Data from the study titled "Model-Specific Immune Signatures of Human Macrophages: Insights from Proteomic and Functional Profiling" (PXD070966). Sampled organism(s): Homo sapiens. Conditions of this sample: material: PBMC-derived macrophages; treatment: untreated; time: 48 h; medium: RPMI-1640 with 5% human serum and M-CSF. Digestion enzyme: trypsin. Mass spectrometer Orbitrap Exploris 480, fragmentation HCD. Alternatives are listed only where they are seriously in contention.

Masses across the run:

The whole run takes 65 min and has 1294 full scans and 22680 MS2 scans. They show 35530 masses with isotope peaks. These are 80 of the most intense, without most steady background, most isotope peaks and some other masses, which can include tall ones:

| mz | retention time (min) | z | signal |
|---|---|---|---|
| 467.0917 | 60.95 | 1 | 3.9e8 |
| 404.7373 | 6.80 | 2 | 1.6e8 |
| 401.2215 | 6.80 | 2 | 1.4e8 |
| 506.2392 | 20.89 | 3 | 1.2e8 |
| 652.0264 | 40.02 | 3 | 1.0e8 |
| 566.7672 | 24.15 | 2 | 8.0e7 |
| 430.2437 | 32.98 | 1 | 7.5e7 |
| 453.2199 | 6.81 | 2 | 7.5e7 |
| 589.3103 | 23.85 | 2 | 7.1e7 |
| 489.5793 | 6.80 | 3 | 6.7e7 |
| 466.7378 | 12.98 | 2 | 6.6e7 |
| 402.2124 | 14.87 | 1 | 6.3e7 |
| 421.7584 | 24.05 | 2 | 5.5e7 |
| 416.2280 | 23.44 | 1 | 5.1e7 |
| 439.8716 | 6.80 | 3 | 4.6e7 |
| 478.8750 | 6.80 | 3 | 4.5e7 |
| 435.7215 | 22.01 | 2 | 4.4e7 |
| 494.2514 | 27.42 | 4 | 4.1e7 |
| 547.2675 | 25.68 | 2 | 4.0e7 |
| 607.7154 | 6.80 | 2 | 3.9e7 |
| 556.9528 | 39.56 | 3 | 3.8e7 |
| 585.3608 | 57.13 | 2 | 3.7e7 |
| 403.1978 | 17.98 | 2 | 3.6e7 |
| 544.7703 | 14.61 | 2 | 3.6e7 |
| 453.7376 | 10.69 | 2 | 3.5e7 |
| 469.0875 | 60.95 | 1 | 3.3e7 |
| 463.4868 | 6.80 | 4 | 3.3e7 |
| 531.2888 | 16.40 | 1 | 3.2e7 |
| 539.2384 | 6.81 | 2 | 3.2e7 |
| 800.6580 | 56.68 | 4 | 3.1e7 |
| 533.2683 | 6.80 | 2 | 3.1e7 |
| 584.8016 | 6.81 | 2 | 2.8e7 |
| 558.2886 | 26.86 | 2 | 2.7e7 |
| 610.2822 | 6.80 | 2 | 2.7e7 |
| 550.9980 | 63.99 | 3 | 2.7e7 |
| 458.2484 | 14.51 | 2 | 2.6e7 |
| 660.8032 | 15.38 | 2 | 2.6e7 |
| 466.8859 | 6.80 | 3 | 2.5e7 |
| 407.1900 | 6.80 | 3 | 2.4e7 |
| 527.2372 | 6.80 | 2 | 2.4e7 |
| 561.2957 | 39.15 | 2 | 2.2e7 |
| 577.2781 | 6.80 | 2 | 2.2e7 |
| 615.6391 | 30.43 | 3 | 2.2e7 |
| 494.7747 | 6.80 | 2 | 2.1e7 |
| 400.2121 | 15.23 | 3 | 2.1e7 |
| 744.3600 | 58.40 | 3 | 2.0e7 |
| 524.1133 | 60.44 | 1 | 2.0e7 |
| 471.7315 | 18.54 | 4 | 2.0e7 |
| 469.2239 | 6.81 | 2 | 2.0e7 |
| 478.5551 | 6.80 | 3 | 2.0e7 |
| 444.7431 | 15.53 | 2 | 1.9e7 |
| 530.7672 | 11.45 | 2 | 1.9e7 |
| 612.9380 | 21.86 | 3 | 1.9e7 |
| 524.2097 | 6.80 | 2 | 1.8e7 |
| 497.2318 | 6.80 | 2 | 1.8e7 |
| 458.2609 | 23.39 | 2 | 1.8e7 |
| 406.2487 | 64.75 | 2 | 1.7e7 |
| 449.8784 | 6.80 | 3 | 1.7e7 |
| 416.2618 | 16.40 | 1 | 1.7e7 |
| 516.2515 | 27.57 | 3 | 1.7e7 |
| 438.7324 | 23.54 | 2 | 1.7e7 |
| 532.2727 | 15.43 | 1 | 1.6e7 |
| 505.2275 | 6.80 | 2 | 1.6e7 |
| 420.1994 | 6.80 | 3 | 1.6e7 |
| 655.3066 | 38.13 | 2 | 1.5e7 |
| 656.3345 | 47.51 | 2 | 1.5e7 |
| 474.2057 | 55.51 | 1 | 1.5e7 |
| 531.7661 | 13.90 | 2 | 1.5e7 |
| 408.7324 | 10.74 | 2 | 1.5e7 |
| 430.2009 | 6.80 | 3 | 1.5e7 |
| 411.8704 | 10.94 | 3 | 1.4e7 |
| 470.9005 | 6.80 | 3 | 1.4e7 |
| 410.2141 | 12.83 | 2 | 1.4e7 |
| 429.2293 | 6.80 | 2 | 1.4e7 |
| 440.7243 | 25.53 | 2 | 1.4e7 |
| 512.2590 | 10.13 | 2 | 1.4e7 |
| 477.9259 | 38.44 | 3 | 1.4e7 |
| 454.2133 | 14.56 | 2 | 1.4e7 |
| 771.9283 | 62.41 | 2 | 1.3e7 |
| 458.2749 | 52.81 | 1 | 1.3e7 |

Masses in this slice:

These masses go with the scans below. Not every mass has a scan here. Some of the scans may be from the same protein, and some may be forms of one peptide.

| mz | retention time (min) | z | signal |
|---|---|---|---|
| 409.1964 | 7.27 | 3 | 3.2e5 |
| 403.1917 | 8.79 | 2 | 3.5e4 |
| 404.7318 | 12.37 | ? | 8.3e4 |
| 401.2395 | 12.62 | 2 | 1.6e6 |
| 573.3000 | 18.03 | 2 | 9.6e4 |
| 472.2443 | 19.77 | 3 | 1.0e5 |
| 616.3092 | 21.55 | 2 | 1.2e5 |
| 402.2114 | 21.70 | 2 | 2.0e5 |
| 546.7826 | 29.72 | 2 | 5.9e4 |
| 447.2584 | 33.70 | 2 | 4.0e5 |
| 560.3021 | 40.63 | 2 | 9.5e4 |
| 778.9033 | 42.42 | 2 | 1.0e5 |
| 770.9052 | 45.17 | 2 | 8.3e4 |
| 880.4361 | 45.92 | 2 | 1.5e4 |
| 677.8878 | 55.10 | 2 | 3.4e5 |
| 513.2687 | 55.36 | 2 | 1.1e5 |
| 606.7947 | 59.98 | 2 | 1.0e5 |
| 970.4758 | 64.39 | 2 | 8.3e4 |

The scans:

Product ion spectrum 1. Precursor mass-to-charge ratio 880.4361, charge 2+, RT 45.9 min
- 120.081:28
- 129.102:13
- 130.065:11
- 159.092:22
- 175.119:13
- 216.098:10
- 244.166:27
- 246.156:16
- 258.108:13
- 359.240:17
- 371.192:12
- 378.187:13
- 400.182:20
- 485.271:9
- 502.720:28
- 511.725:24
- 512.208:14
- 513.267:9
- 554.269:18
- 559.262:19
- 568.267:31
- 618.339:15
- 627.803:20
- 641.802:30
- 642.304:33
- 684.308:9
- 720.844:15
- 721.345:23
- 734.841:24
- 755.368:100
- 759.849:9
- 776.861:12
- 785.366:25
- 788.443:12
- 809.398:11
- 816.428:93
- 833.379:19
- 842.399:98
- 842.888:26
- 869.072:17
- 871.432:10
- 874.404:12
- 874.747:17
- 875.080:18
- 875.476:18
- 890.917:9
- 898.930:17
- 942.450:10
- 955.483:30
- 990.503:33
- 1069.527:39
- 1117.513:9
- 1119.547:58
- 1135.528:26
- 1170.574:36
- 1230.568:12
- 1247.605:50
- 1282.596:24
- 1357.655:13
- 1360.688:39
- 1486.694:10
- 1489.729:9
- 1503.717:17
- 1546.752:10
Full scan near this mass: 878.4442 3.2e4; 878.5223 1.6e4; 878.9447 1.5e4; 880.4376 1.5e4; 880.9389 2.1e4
Proposed peptide: AAAGELQEDSGLC(+57.02)VLAR (99%)
Peak identities:
  175.119 y1+
  246.156 y2+
  258.108 int(AGE)
  359.240 y3+
  371.192 int(ELQ)
  400.182 b5+
  485.271 a6+
  513.267 b6+
  618.339 y5+
  788.443 y7+
  809.398 y15++
  871.432 precursor-H2O++
  875.476 y8+
  990.503 y9+
  1119.547 y10+
  1230.568 y11-NH3+
  1247.605 y11+
  1360.688 y12+
  1489.729 y13+
  1546.752 y14+

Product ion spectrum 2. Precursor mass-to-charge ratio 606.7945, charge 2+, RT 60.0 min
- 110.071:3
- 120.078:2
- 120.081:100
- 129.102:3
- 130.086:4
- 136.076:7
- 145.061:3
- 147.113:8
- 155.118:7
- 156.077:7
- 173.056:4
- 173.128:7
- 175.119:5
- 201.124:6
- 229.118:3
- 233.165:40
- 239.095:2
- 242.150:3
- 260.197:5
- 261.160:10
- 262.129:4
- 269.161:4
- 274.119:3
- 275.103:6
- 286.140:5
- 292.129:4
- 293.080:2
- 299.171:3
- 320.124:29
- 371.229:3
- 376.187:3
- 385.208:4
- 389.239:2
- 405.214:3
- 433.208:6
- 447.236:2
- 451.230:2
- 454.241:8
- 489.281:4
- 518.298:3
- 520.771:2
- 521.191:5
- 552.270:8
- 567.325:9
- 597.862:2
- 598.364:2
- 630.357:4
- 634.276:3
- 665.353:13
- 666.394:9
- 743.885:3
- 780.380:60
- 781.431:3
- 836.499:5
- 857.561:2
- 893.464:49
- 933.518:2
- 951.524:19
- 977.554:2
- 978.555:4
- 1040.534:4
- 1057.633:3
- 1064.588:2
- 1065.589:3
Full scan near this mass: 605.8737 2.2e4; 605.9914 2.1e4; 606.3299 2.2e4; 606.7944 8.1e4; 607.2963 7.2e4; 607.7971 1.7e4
Proposed peptide: DGFIDLM(+31.99)ELK (90%)
Peak identities:
  120.081 imm. F
  129.102 y1-H2O+
  130.086 y1-NH3+
  145.061 a2+
  147.113 y1+
  173.056 b2+
  201.124 int(ID-CO)
  229.118 int(ID)
  233.165 int(FI-CO)
  260.197 y2+
  261.160 int(FI)
  292.129 a3+
  293.080 int(M(+31.99)E)
  320.124 b3+
  371.229 y3-H2O+
  376.187 int(FID)
  389.239 y3+
  405.214 a4+
  433.208 b4+
  447.236 y7++
  520.771 y8++
  521.191 int(DLM(+31.99)E)
  552.270 y4+
  665.353 y5+
  780.380 y6+
  893.464 y7+
  1040.534 y8+

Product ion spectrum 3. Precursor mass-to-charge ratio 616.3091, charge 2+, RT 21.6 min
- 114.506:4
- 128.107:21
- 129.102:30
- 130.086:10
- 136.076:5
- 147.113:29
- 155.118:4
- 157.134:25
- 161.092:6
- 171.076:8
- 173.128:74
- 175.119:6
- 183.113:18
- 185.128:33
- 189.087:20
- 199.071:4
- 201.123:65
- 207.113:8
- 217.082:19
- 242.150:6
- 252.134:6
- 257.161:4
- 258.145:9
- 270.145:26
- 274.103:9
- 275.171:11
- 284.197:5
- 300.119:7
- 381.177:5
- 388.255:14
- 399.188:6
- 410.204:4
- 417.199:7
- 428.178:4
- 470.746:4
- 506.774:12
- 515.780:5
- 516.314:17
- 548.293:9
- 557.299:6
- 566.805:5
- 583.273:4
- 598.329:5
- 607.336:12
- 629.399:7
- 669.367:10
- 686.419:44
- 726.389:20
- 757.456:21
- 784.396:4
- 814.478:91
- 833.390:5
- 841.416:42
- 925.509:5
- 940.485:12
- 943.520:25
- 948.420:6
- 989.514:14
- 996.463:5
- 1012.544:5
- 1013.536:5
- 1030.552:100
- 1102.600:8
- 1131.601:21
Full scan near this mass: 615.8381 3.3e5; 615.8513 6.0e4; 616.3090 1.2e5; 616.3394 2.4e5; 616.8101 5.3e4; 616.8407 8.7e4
Proposed peptide: ALVDGP(+15.99)C(+57.02)TQVR (35%)
Peak identities:
  157.134 a2+
  175.119 y1+
  185.128 b2+
  257.161 y2-NH3+
  284.197 b3+
  417.199 y7++
  833.390 y7+
  948.420 y8+

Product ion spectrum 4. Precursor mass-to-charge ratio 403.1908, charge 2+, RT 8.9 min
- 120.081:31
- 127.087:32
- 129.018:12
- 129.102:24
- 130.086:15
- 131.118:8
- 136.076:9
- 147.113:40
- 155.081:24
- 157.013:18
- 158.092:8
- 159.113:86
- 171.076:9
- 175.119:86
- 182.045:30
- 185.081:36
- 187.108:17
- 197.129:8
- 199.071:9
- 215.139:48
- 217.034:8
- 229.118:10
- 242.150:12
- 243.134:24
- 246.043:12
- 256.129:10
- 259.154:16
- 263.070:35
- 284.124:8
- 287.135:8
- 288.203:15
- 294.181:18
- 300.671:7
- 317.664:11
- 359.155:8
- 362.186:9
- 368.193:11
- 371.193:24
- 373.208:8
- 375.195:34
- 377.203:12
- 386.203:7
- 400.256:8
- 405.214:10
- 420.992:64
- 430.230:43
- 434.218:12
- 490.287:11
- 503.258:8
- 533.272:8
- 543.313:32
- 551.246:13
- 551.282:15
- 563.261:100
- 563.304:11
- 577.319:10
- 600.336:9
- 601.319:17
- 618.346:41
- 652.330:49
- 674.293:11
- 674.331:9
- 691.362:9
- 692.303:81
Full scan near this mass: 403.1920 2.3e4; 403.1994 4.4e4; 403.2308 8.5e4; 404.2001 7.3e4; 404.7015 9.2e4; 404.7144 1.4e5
Proposed peptide: DM(+15.99)IGPEK (90%)
Peak identities:
  129.102 y1-H2O+
  130.086 y1-NH3+
  147.113 y1+
  199.071 b2-CH4SO+
  263.070 b2+
  371.193 precursor-CH4SO++
  373.208 y3+
  430.230 y4+
  543.313 y5+

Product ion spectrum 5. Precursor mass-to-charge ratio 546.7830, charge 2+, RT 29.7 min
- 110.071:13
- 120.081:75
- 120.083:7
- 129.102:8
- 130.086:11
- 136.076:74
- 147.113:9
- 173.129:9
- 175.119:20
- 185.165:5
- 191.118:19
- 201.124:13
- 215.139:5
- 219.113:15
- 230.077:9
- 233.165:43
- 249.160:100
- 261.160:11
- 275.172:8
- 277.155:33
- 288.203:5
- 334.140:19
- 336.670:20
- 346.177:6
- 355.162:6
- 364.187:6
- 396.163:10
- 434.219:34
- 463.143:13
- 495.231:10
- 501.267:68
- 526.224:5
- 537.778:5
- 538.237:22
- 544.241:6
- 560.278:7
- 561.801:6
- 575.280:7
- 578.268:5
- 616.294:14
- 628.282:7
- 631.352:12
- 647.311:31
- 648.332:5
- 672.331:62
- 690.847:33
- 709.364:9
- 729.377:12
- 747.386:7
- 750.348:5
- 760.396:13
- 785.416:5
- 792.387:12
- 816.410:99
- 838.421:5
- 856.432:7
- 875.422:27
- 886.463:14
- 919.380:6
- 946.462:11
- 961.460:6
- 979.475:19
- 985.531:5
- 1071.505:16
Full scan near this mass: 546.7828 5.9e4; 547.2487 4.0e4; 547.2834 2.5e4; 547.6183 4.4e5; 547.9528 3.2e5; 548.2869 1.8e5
Proposed peptide: LYSLDPEQK (99%)
Peak identities:
  129.102 y1-H2O+
  130.086 y1-NH3+
  136.076 imm. Y
  147.113 y1+
  173.129 int(SL-CO)
  201.124 int(SL)
  249.160 a2+
  275.172 y2+
  277.155 b2+
  346.177 b3-H2O+
  355.162 int(PEQ)
  364.187 b3+
  501.267 y4+
  537.778 precursor-H2O++
  616.294 y5+
  729.377 y6+
  816.410 y7+
  961.460 y8-H2O+
  979.475 y8+
Further peaks fit a co-eluting peptide: FADLSEAANR/2 at m/z 547.27, with y1+ 175.119, b2+ 219.113, b3+ 334.140, y5+ 560.278, y6+ 647.311, y7+ 760.396, y8+ 875.422, y9+ 946.462

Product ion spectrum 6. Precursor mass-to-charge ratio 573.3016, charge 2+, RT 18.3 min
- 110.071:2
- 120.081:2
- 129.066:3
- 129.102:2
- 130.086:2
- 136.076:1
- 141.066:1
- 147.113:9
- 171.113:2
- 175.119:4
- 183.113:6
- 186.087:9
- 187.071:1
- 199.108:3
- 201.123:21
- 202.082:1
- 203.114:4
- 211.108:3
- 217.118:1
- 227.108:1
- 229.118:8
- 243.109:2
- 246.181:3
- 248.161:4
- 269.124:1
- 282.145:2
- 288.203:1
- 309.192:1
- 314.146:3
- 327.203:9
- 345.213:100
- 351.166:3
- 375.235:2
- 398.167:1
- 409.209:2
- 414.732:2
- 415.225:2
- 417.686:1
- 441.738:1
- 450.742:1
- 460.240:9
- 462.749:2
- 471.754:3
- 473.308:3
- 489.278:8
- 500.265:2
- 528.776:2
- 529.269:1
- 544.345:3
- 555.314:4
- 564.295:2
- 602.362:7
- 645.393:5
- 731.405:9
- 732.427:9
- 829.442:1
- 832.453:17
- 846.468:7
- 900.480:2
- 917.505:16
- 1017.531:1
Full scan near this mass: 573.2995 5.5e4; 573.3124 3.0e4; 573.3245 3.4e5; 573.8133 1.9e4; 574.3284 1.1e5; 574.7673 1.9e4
Proposed peptide: AGGQTEINSLR (99%)
Peak identities:
  129.066 b2+
  175.119 y1+
  186.087 b3+
  243.109 int(GGQ)
  288.203 y2+
  314.146 b4+
  375.235 y3+
  398.167 b5-NH3+
  471.754 y8-H2O++
  489.278 y4+
  500.265 y9-H2O++
  528.776 y10-H2O++
  529.269 y10-NH3++
  564.295 precursor-H2O++
  602.362 y5+
  731.405 y6+
  832.453 y7+
  1017.531 y9+
Further peaks fit a co-eluting peptide: EVANSTANLVK/2 at m/z 573.31, with y1+ 147.113, b2+ 229.118, y2+ 246.181, y4+ 473.308, y5+ 544.345, y6+ 645.393, y7+ 732.427, y8+ 846.468, y9+ 917.505

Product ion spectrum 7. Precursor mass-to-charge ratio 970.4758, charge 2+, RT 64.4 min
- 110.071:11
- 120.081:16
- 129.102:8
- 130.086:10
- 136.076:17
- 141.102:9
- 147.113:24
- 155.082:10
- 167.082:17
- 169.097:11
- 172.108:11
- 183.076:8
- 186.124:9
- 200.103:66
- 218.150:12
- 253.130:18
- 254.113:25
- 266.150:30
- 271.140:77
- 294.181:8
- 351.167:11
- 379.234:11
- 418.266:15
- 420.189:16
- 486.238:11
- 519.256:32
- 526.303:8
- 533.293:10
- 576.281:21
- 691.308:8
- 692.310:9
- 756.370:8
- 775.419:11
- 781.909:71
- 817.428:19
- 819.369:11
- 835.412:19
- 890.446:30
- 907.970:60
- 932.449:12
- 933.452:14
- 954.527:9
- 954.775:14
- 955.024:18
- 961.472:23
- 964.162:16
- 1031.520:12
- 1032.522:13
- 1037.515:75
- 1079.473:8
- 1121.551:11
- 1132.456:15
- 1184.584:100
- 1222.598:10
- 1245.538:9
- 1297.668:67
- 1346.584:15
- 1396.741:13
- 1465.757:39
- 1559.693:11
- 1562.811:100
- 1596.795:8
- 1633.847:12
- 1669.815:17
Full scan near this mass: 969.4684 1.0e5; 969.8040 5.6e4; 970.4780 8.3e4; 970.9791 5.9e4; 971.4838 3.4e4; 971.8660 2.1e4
Proposed peptide: QAAP(+15.99)C(+57.02)VLFFDELDSIAK (90%)
Peak identities:
  120.081 imm. F
  129.102 y1-H2O+
  130.086 y1-NH3+
  147.113 y1+
  172.108 a2+
  183.076 b2-NH3+
  200.103 b2+
  218.150 y2+
  253.130 b3-H2O+
  254.113 b3-NH3+
  271.140 b3+
  418.266 y4+
  486.238 int(P(+15.99)C(+57.02)VL)
  519.256 y9++
  533.293 y5+
  756.370 b7+
  775.419 y7+
  835.412 y14++
  890.446 y8+
  961.472 precursor-H2O++
  1037.515 y9+
  1184.584 y10+
  1297.668 y11+
  1396.741 y12+
  1669.815 y14+

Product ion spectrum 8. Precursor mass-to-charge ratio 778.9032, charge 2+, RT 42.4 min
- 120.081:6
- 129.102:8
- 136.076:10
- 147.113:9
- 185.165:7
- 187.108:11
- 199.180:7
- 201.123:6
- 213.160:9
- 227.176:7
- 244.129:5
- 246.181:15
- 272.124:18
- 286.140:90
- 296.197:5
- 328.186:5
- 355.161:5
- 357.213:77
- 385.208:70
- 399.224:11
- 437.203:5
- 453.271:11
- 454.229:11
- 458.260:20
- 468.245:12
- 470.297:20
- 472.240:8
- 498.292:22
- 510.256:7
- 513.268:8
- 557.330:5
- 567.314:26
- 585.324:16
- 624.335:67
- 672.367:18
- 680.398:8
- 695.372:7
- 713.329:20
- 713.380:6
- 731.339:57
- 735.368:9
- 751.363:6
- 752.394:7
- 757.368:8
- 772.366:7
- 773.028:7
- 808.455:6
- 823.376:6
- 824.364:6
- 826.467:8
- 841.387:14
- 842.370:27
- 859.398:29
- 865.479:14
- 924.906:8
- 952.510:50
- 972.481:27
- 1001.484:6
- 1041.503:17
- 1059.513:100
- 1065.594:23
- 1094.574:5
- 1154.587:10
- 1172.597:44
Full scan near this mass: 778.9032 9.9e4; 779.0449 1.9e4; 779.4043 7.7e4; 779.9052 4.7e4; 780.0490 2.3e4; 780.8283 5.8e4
Proposed peptide: LGDVISIQP(+15.99)C(+57.02)PDVK (75%)
Peak identities:
  129.102 y1-H2O+
  147.113 y1+
  185.165 int(VI-CO)
  201.123 int(IS)
  213.160 int(VI)
  246.181 y2+
  272.124 int(GDV)
  286.140 b3+
  328.186 int(DVI)
  357.213 a4+
  385.208 b4+
  458.260 y4+
  470.297 a5+
  498.292 b5+
  557.330 a6+
  567.314 b6-H2O+
  585.324 b6+
  680.398 b7-H2O+
  713.329 y6-H2O+
  731.339 y6+
  808.455 b8-H2O+
  826.467 b8+
  841.387 y7-H2O+
  842.370 y7-NH3+
  859.398 y7+
  972.481 y8+
  1041.503 y9-H2O+
  1059.513 y9+
  1154.587 y10-H2O+
  1172.597 y10+

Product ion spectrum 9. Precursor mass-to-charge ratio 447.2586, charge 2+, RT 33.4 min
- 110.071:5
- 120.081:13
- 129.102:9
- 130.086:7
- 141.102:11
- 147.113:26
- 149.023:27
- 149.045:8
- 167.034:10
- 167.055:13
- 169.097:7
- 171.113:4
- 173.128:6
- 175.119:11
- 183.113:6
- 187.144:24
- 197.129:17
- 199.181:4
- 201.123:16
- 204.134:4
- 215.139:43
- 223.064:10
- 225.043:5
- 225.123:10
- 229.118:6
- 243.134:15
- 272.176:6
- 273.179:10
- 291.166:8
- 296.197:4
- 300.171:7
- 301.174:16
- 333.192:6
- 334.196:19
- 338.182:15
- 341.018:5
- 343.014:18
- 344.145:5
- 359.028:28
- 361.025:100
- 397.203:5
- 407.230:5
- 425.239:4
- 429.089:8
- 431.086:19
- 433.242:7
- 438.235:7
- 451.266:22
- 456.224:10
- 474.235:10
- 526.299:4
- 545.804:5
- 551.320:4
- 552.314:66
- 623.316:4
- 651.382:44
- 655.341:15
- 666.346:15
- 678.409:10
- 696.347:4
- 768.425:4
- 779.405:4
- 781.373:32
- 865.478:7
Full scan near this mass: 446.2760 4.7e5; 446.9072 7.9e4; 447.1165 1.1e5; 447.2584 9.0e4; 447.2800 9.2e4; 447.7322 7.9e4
Proposed peptide: ELVTLYR (99%)
Peak identities:
  175.119 y1+
  215.139 a2+
  225.123 b2-H2O+
  243.134 b2+
  338.182 y2+
  425.239 b4-H2O+
  451.266 y3+
  552.314 y4+
  651.382 y5+
Further peaks fit a co-eluting peptide: IDDLFSGK/2 at m/z 447.73, with y1+ 147.113, y2+ 204.134, b2+ 229.118, y3+ 291.166, b3+ 344.145, y4+ 438.235, y5+ 551.320, y6+ 666.346, y7+ 781.373

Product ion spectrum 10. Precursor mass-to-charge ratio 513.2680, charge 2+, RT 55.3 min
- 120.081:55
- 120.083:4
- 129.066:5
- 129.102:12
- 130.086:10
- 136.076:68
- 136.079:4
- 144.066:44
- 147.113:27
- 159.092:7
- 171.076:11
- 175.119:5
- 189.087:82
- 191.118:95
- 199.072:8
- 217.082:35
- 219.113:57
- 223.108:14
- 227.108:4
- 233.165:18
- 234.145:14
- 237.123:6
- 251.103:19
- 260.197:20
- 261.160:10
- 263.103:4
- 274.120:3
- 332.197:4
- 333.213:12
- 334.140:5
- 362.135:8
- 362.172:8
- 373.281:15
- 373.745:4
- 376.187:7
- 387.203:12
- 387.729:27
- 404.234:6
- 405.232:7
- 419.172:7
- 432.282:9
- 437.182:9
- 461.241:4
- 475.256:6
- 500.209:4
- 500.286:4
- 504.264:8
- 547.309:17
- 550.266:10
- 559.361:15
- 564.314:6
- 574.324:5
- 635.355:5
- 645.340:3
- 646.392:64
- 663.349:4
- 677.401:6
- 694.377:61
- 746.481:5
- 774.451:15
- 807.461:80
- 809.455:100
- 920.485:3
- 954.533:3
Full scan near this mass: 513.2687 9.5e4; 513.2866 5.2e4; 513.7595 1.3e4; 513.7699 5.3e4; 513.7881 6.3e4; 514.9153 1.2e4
Proposed peptide: DTYSWLLK (99%)
Peak identities:
  129.102 y1-H2O+
  130.086 y1-NH3+
  136.076 imm. Y
  147.113 y1+
  159.092 imm. W
  189.087 a2+
  199.072 b2-H2O+
  217.082 b2+
  260.197 y2+
  362.135 b3-H2O+
  373.281 y3+
  387.203 int(SWL)
  405.232 y6++
  419.172 int(YSW-H2O)
  437.182 int(YSW)
  500.286 int(SWLL)
  504.264 precursor-H2O++
  550.266 int(YSWL)
  559.361 y4+
  646.392 y5+
  809.455 y6+
Further peaks fit a co-eluting peptide: AFLFDVVSK/2 at m/z 513.29, with b2+ 219.113, y2+ 234.145, b3+ 332.197, y3+ 333.213, y4+ 432.282, y5+ 547.309, y6+ 694.377, y7+ 807.461, y8+ 954.533

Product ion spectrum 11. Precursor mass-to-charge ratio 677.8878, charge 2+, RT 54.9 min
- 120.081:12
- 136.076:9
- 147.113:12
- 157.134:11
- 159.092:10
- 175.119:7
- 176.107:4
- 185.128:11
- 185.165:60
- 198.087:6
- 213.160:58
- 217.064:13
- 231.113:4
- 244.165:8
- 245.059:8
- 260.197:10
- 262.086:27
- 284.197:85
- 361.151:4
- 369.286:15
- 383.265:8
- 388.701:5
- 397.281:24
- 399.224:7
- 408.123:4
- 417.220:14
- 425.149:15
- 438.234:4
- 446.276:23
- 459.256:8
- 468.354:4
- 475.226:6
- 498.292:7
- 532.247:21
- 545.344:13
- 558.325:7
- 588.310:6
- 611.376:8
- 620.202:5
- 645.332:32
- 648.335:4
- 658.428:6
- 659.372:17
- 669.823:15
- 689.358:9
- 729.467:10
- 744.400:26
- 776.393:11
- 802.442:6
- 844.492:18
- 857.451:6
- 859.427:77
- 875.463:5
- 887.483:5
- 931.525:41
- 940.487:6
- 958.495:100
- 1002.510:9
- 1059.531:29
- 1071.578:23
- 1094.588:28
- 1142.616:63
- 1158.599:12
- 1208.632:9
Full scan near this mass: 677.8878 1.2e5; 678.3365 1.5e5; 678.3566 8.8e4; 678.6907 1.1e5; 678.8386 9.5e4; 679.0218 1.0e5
Proposed peptide: LVAIVDVIDQNR (99%)
Peak identities:
  157.134 int(AI-CO)
  175.119 y1+
  185.128 int(AI)
  185.165 a2+
  213.160 b2+
  284.197 b3+
  369.286 a4+
  383.265 int(VAIV)
  397.281 b4+
  399.224 int(AIVD)
  417.220 y3+
  532.247 y4+
  611.376 b6+
  645.332 y5+
  744.400 y6+
  859.427 y7+
  940.487 y8-H2O+
  958.495 y8+
  1071.578 y9+
  1142.616 y10+
Further peaks fit a co-eluting peptide: M(+15.99)NYSDAIVWLK/2 at m/z 678.34, with y1+ 147.113, y2+ 260.197, b2+ 262.086, b3+ 425.149, y3+ 446.276, y4+ 545.344, y5+ 658.428, y6+ 729.467, y7+ 844.492, y8+ 931.525, y9+ 1094.588, y10+ 1208.632

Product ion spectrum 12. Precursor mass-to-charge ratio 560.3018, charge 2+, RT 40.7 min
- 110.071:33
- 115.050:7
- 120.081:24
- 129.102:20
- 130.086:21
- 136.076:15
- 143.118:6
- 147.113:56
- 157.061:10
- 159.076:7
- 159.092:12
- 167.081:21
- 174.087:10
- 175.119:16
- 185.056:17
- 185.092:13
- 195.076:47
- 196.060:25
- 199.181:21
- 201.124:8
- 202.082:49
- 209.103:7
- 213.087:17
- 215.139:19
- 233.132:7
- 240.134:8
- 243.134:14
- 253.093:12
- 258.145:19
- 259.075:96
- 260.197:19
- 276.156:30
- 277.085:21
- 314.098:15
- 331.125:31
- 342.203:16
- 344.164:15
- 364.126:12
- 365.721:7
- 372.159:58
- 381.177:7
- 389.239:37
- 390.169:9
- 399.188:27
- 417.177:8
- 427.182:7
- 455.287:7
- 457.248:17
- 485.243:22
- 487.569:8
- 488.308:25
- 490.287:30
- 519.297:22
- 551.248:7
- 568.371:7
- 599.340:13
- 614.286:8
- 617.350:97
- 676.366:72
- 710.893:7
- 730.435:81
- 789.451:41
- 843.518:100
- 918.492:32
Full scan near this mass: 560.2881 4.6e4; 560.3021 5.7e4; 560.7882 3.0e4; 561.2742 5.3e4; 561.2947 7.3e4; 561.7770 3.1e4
Proposed peptide: EM(+15.99)LIEVIEK (99%)
Peak identities:
  129.102 y1-H2O+
  130.086 y1-NH3+
  147.113 y1+
  213.087 b2-CH4SO+
  215.139 int(IE-CO)
  243.134 int(IE)
  258.145 y2-H2O+
  259.075 b2-H2O+
  276.156 y2+
  277.085 b2+
  342.203 int(IEV)
  365.721 y6++
  372.159 b3-H2O+
  389.239 y3+
  390.169 b3+
  455.287 int(LIEV)
  485.243 b4-H2O+
  488.308 y4+
  599.340 y5-H2O+
  614.286 b5-H2O+
  617.350 y5+
  730.435 y6+
  843.518 y7+

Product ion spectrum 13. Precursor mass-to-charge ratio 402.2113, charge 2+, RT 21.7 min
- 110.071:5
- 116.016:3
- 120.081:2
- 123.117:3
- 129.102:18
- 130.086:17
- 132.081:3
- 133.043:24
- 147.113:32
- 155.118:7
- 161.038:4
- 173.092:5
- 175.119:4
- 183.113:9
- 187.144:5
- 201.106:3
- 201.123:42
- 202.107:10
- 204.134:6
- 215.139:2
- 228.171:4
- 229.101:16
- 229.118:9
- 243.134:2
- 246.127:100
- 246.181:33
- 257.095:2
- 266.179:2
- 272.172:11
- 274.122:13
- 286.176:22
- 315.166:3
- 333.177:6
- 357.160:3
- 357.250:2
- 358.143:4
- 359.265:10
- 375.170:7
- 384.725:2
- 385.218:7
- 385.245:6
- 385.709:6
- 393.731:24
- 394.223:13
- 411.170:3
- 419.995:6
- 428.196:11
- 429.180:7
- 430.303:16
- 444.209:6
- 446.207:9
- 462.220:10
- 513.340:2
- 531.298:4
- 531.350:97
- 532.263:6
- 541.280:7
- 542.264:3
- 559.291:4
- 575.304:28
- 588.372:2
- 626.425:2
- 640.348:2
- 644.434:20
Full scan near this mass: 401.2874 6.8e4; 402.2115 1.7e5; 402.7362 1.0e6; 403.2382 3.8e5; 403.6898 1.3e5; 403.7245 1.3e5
Proposed peptide: DLLEEGK (98%)
Peak identities:
  129.102 y1-H2O+
  130.086 y1-NH3+
  147.113 y1+
  201.123 a2+
  204.134 y2+
  229.118 b2+
  315.166 y3-H2O+
  333.177 y3+
  444.209 y4-H2O+
  462.220 y4+
  575.304 y5+
Further peaks fit a co-eluting peptide: C(+57.02)LTAIVK/2 at m/z 402.74, with y2+ 246.181, b2+ 274.122, y3+ 359.265, b3+ 375.170, y4+ 430.303, b4+ 446.207, y5+ 531.350, b5+ 559.291, y6+ 644.434

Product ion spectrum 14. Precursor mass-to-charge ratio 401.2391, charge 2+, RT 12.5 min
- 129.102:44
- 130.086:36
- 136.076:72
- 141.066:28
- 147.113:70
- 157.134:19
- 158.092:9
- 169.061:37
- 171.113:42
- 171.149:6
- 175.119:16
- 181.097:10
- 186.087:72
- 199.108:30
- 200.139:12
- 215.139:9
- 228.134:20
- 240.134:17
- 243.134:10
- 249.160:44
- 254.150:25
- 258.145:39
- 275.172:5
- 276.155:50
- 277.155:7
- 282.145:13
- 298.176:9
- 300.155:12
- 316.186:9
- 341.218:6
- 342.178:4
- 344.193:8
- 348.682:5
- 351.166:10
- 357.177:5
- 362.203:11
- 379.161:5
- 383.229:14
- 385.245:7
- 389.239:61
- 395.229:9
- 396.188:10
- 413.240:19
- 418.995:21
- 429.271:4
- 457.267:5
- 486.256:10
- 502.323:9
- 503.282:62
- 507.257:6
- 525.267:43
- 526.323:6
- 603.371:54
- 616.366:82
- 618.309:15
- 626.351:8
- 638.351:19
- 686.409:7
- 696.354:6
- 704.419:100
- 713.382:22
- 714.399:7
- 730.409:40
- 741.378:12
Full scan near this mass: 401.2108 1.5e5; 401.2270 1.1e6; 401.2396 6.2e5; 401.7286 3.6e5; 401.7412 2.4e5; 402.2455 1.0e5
Proposed peptide: PTTIIEK (99%)
Peak identities:
  129.102 y1-H2O+
  130.086 y1-NH3+
  147.113 y1+
  171.113 a2+
  181.097 b2-H2O+
  199.108 b2+
  258.145 y2-H2O+
  276.155 y2+
  282.145 b3-H2O+
  298.176 int(TTI-H2O)
  300.155 b3+
  316.186 int(TTI)
  385.245 a4+
  389.239 y3+
  395.229 b4-H2O+
  413.240 b4+
  429.271 int(TTII)
  457.267 int(TIIE)
  502.323 y4+
  526.323 b5+
  603.371 y5+
  686.409 y6-H2O+
  704.419 y6+

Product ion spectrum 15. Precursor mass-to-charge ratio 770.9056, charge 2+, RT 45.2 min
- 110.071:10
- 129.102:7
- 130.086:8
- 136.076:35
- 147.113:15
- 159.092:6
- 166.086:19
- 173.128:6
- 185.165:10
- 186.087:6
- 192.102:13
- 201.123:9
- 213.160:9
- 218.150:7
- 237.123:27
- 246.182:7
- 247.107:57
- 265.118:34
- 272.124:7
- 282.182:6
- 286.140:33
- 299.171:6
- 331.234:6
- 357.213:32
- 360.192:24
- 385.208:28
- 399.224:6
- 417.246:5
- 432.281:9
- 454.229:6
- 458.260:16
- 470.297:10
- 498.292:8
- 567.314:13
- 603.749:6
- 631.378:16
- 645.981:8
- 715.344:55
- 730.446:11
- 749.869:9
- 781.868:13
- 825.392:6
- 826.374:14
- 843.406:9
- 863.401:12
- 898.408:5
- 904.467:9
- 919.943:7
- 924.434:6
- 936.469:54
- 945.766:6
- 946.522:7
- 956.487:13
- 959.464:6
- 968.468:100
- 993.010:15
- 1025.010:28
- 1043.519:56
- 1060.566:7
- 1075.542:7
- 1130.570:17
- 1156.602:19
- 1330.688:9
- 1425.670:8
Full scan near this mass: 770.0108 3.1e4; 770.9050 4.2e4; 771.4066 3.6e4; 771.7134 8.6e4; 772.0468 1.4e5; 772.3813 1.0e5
Proposed peptide: LGDVISIQPC(+57.02)PDVK (99%)
Peak identities:
  129.102 y1-H2O+
  130.086 y1-NH3+
  147.113 y1+
  246.182 y2+
  272.124 int(GDV)
  286.140 b3+
  357.213 a4+
  385.208 b4+
  458.260 y4+
  470.297 a5+
  498.292 b5+
  567.314 b6-H2O+
  715.344 y6+
  825.392 y7-H2O+
  826.374 y7-NH3+
  843.406 y7+
  956.487 y8+
  1043.519 y9+
  1156.602 y10+
Further peaks fit a co-eluting peptide: YTLPLYHAM(+15.99)M(+15.99)GGSEVAQTLAK/3 at m/z 771.71, with y2+ 218.150, b2+ 265.118, y3+ 331.234, y4+ 432.281, y6+ 631.378, y7+ 730.446, y9+ 946.522, y11+ 1060.566, y14+ 1425.670

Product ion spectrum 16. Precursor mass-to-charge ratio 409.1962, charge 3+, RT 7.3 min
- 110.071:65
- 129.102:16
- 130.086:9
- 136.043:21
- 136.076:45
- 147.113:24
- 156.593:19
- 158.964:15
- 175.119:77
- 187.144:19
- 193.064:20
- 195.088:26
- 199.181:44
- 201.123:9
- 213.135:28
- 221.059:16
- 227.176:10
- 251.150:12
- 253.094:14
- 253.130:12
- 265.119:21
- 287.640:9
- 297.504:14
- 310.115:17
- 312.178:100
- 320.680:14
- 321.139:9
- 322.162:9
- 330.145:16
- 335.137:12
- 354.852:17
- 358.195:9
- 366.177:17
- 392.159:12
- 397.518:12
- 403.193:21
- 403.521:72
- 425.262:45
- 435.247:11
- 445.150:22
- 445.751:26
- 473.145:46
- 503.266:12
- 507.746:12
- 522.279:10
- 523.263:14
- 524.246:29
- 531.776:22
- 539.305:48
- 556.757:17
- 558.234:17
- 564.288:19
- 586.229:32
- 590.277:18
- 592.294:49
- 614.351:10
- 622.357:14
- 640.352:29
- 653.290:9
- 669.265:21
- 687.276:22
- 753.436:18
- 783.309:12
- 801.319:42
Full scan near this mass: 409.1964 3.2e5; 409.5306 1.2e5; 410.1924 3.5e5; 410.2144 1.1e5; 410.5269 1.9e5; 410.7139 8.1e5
Proposed peptide: M(+31.99)GDHLTNLHR (90%)
Peak identities:
  110.071 imm. H
  136.043 a1+
  156.593 y2++
  175.119 y1+
  193.064 a2+
  213.135 y3++
  221.059 b2+
  251.150 int(HL)
  253.094 int(DH)
  297.504 y7+++
  310.115 int(GDH)
  312.178 y2+
  320.680 y5++
  335.137 b6-H2O++
  354.852 y9+++
  366.177 int(DHL)
  392.159 b7-H2O++
  403.193 precursor-H2O+++
  403.521 precursor-NH3+++
  425.262 y3+
  445.150 a4+
  445.751 y7++
  473.145 b4+
  503.266 y8++
  522.279 y4-NH3+
  523.263 y9-NH3++
  531.776 y9++
  539.305 y4+
  558.234 a5+
  586.229 b5+
  640.352 y5+
  669.265 b6-H2O+
  687.276 b6+
  753.436 y6+
  783.309 b7-H2O+
  801.319 b7+

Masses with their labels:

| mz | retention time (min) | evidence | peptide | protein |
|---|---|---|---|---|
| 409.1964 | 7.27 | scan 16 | M(+31.99)GDHLTNLHR | FTL |
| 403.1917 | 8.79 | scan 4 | DM(+15.99)IGPEK | ENOSF1 |
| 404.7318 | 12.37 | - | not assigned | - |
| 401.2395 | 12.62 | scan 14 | PTTIIEK | FABP3 |
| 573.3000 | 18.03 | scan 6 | AGGQTEINSLR | PSTPIP1 |
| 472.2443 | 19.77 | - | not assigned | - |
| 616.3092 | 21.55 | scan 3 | ALVDGP(+15.99)C(+57.02)TQVR (only a guess) | RPL14, if the peptide is right |
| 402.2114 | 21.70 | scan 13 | DLLEEGK | MX1 |
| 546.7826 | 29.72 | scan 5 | LYSLDPEQK | AP3B1 |
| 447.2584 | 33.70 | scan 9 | ELVTLYR | PLEKHO2 |
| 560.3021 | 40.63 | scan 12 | EM(+15.99)LIEVIEK | AP3B1 |
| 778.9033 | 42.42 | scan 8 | LGDVISIQP(+15.99)C(+57.02)PDVK (uncertain) | VCP, if the peptide is right |
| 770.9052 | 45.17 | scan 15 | LGDVISIQPC(+57.02)PDVK | VCP |
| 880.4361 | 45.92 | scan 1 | AAAGELQEDSGLC(+57.02)VLAR | EFHD2 |
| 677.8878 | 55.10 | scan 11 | LVAIVDVIDQNR | RPL14 |
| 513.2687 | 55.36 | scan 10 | DTYSWLLK | MX1 |
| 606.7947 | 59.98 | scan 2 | DGFIDLM(+31.99)ELK | EFHD2 (or a close relative) |
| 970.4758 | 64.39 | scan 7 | QAAP(+15.99)C(+57.02)VLFFDELDSIAK | VCP |

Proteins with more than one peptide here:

- Scans 1 and 2: 2 peptides of EF-hand domain-containing protein D2 (EFHD2, Q96C19). These scans cover residues 109-118 and 160-176 of its 240 residues. 1 of the peptides could also come from a close relative.
- Scans 5 and 12: 2 peptides of AP-3 complex subunit beta-1 (AP3B1, O00203). These scans cover residues 177-194 of its 1094 residues.
- Scans 7 and 15: 2 peptides of Transitional endoplasmic reticulum ATPase (VCP, P55072). These scans cover residues 96-109 and 568-584 of its 806 residues. Scan 8 may belong here too.
- Scans 10 and 13: 2 peptides of Interferon-induced GTP-binding protein Mx1 (MX1, P20591). These scans cover residues 311-317 and 624-631 of its 662 residues.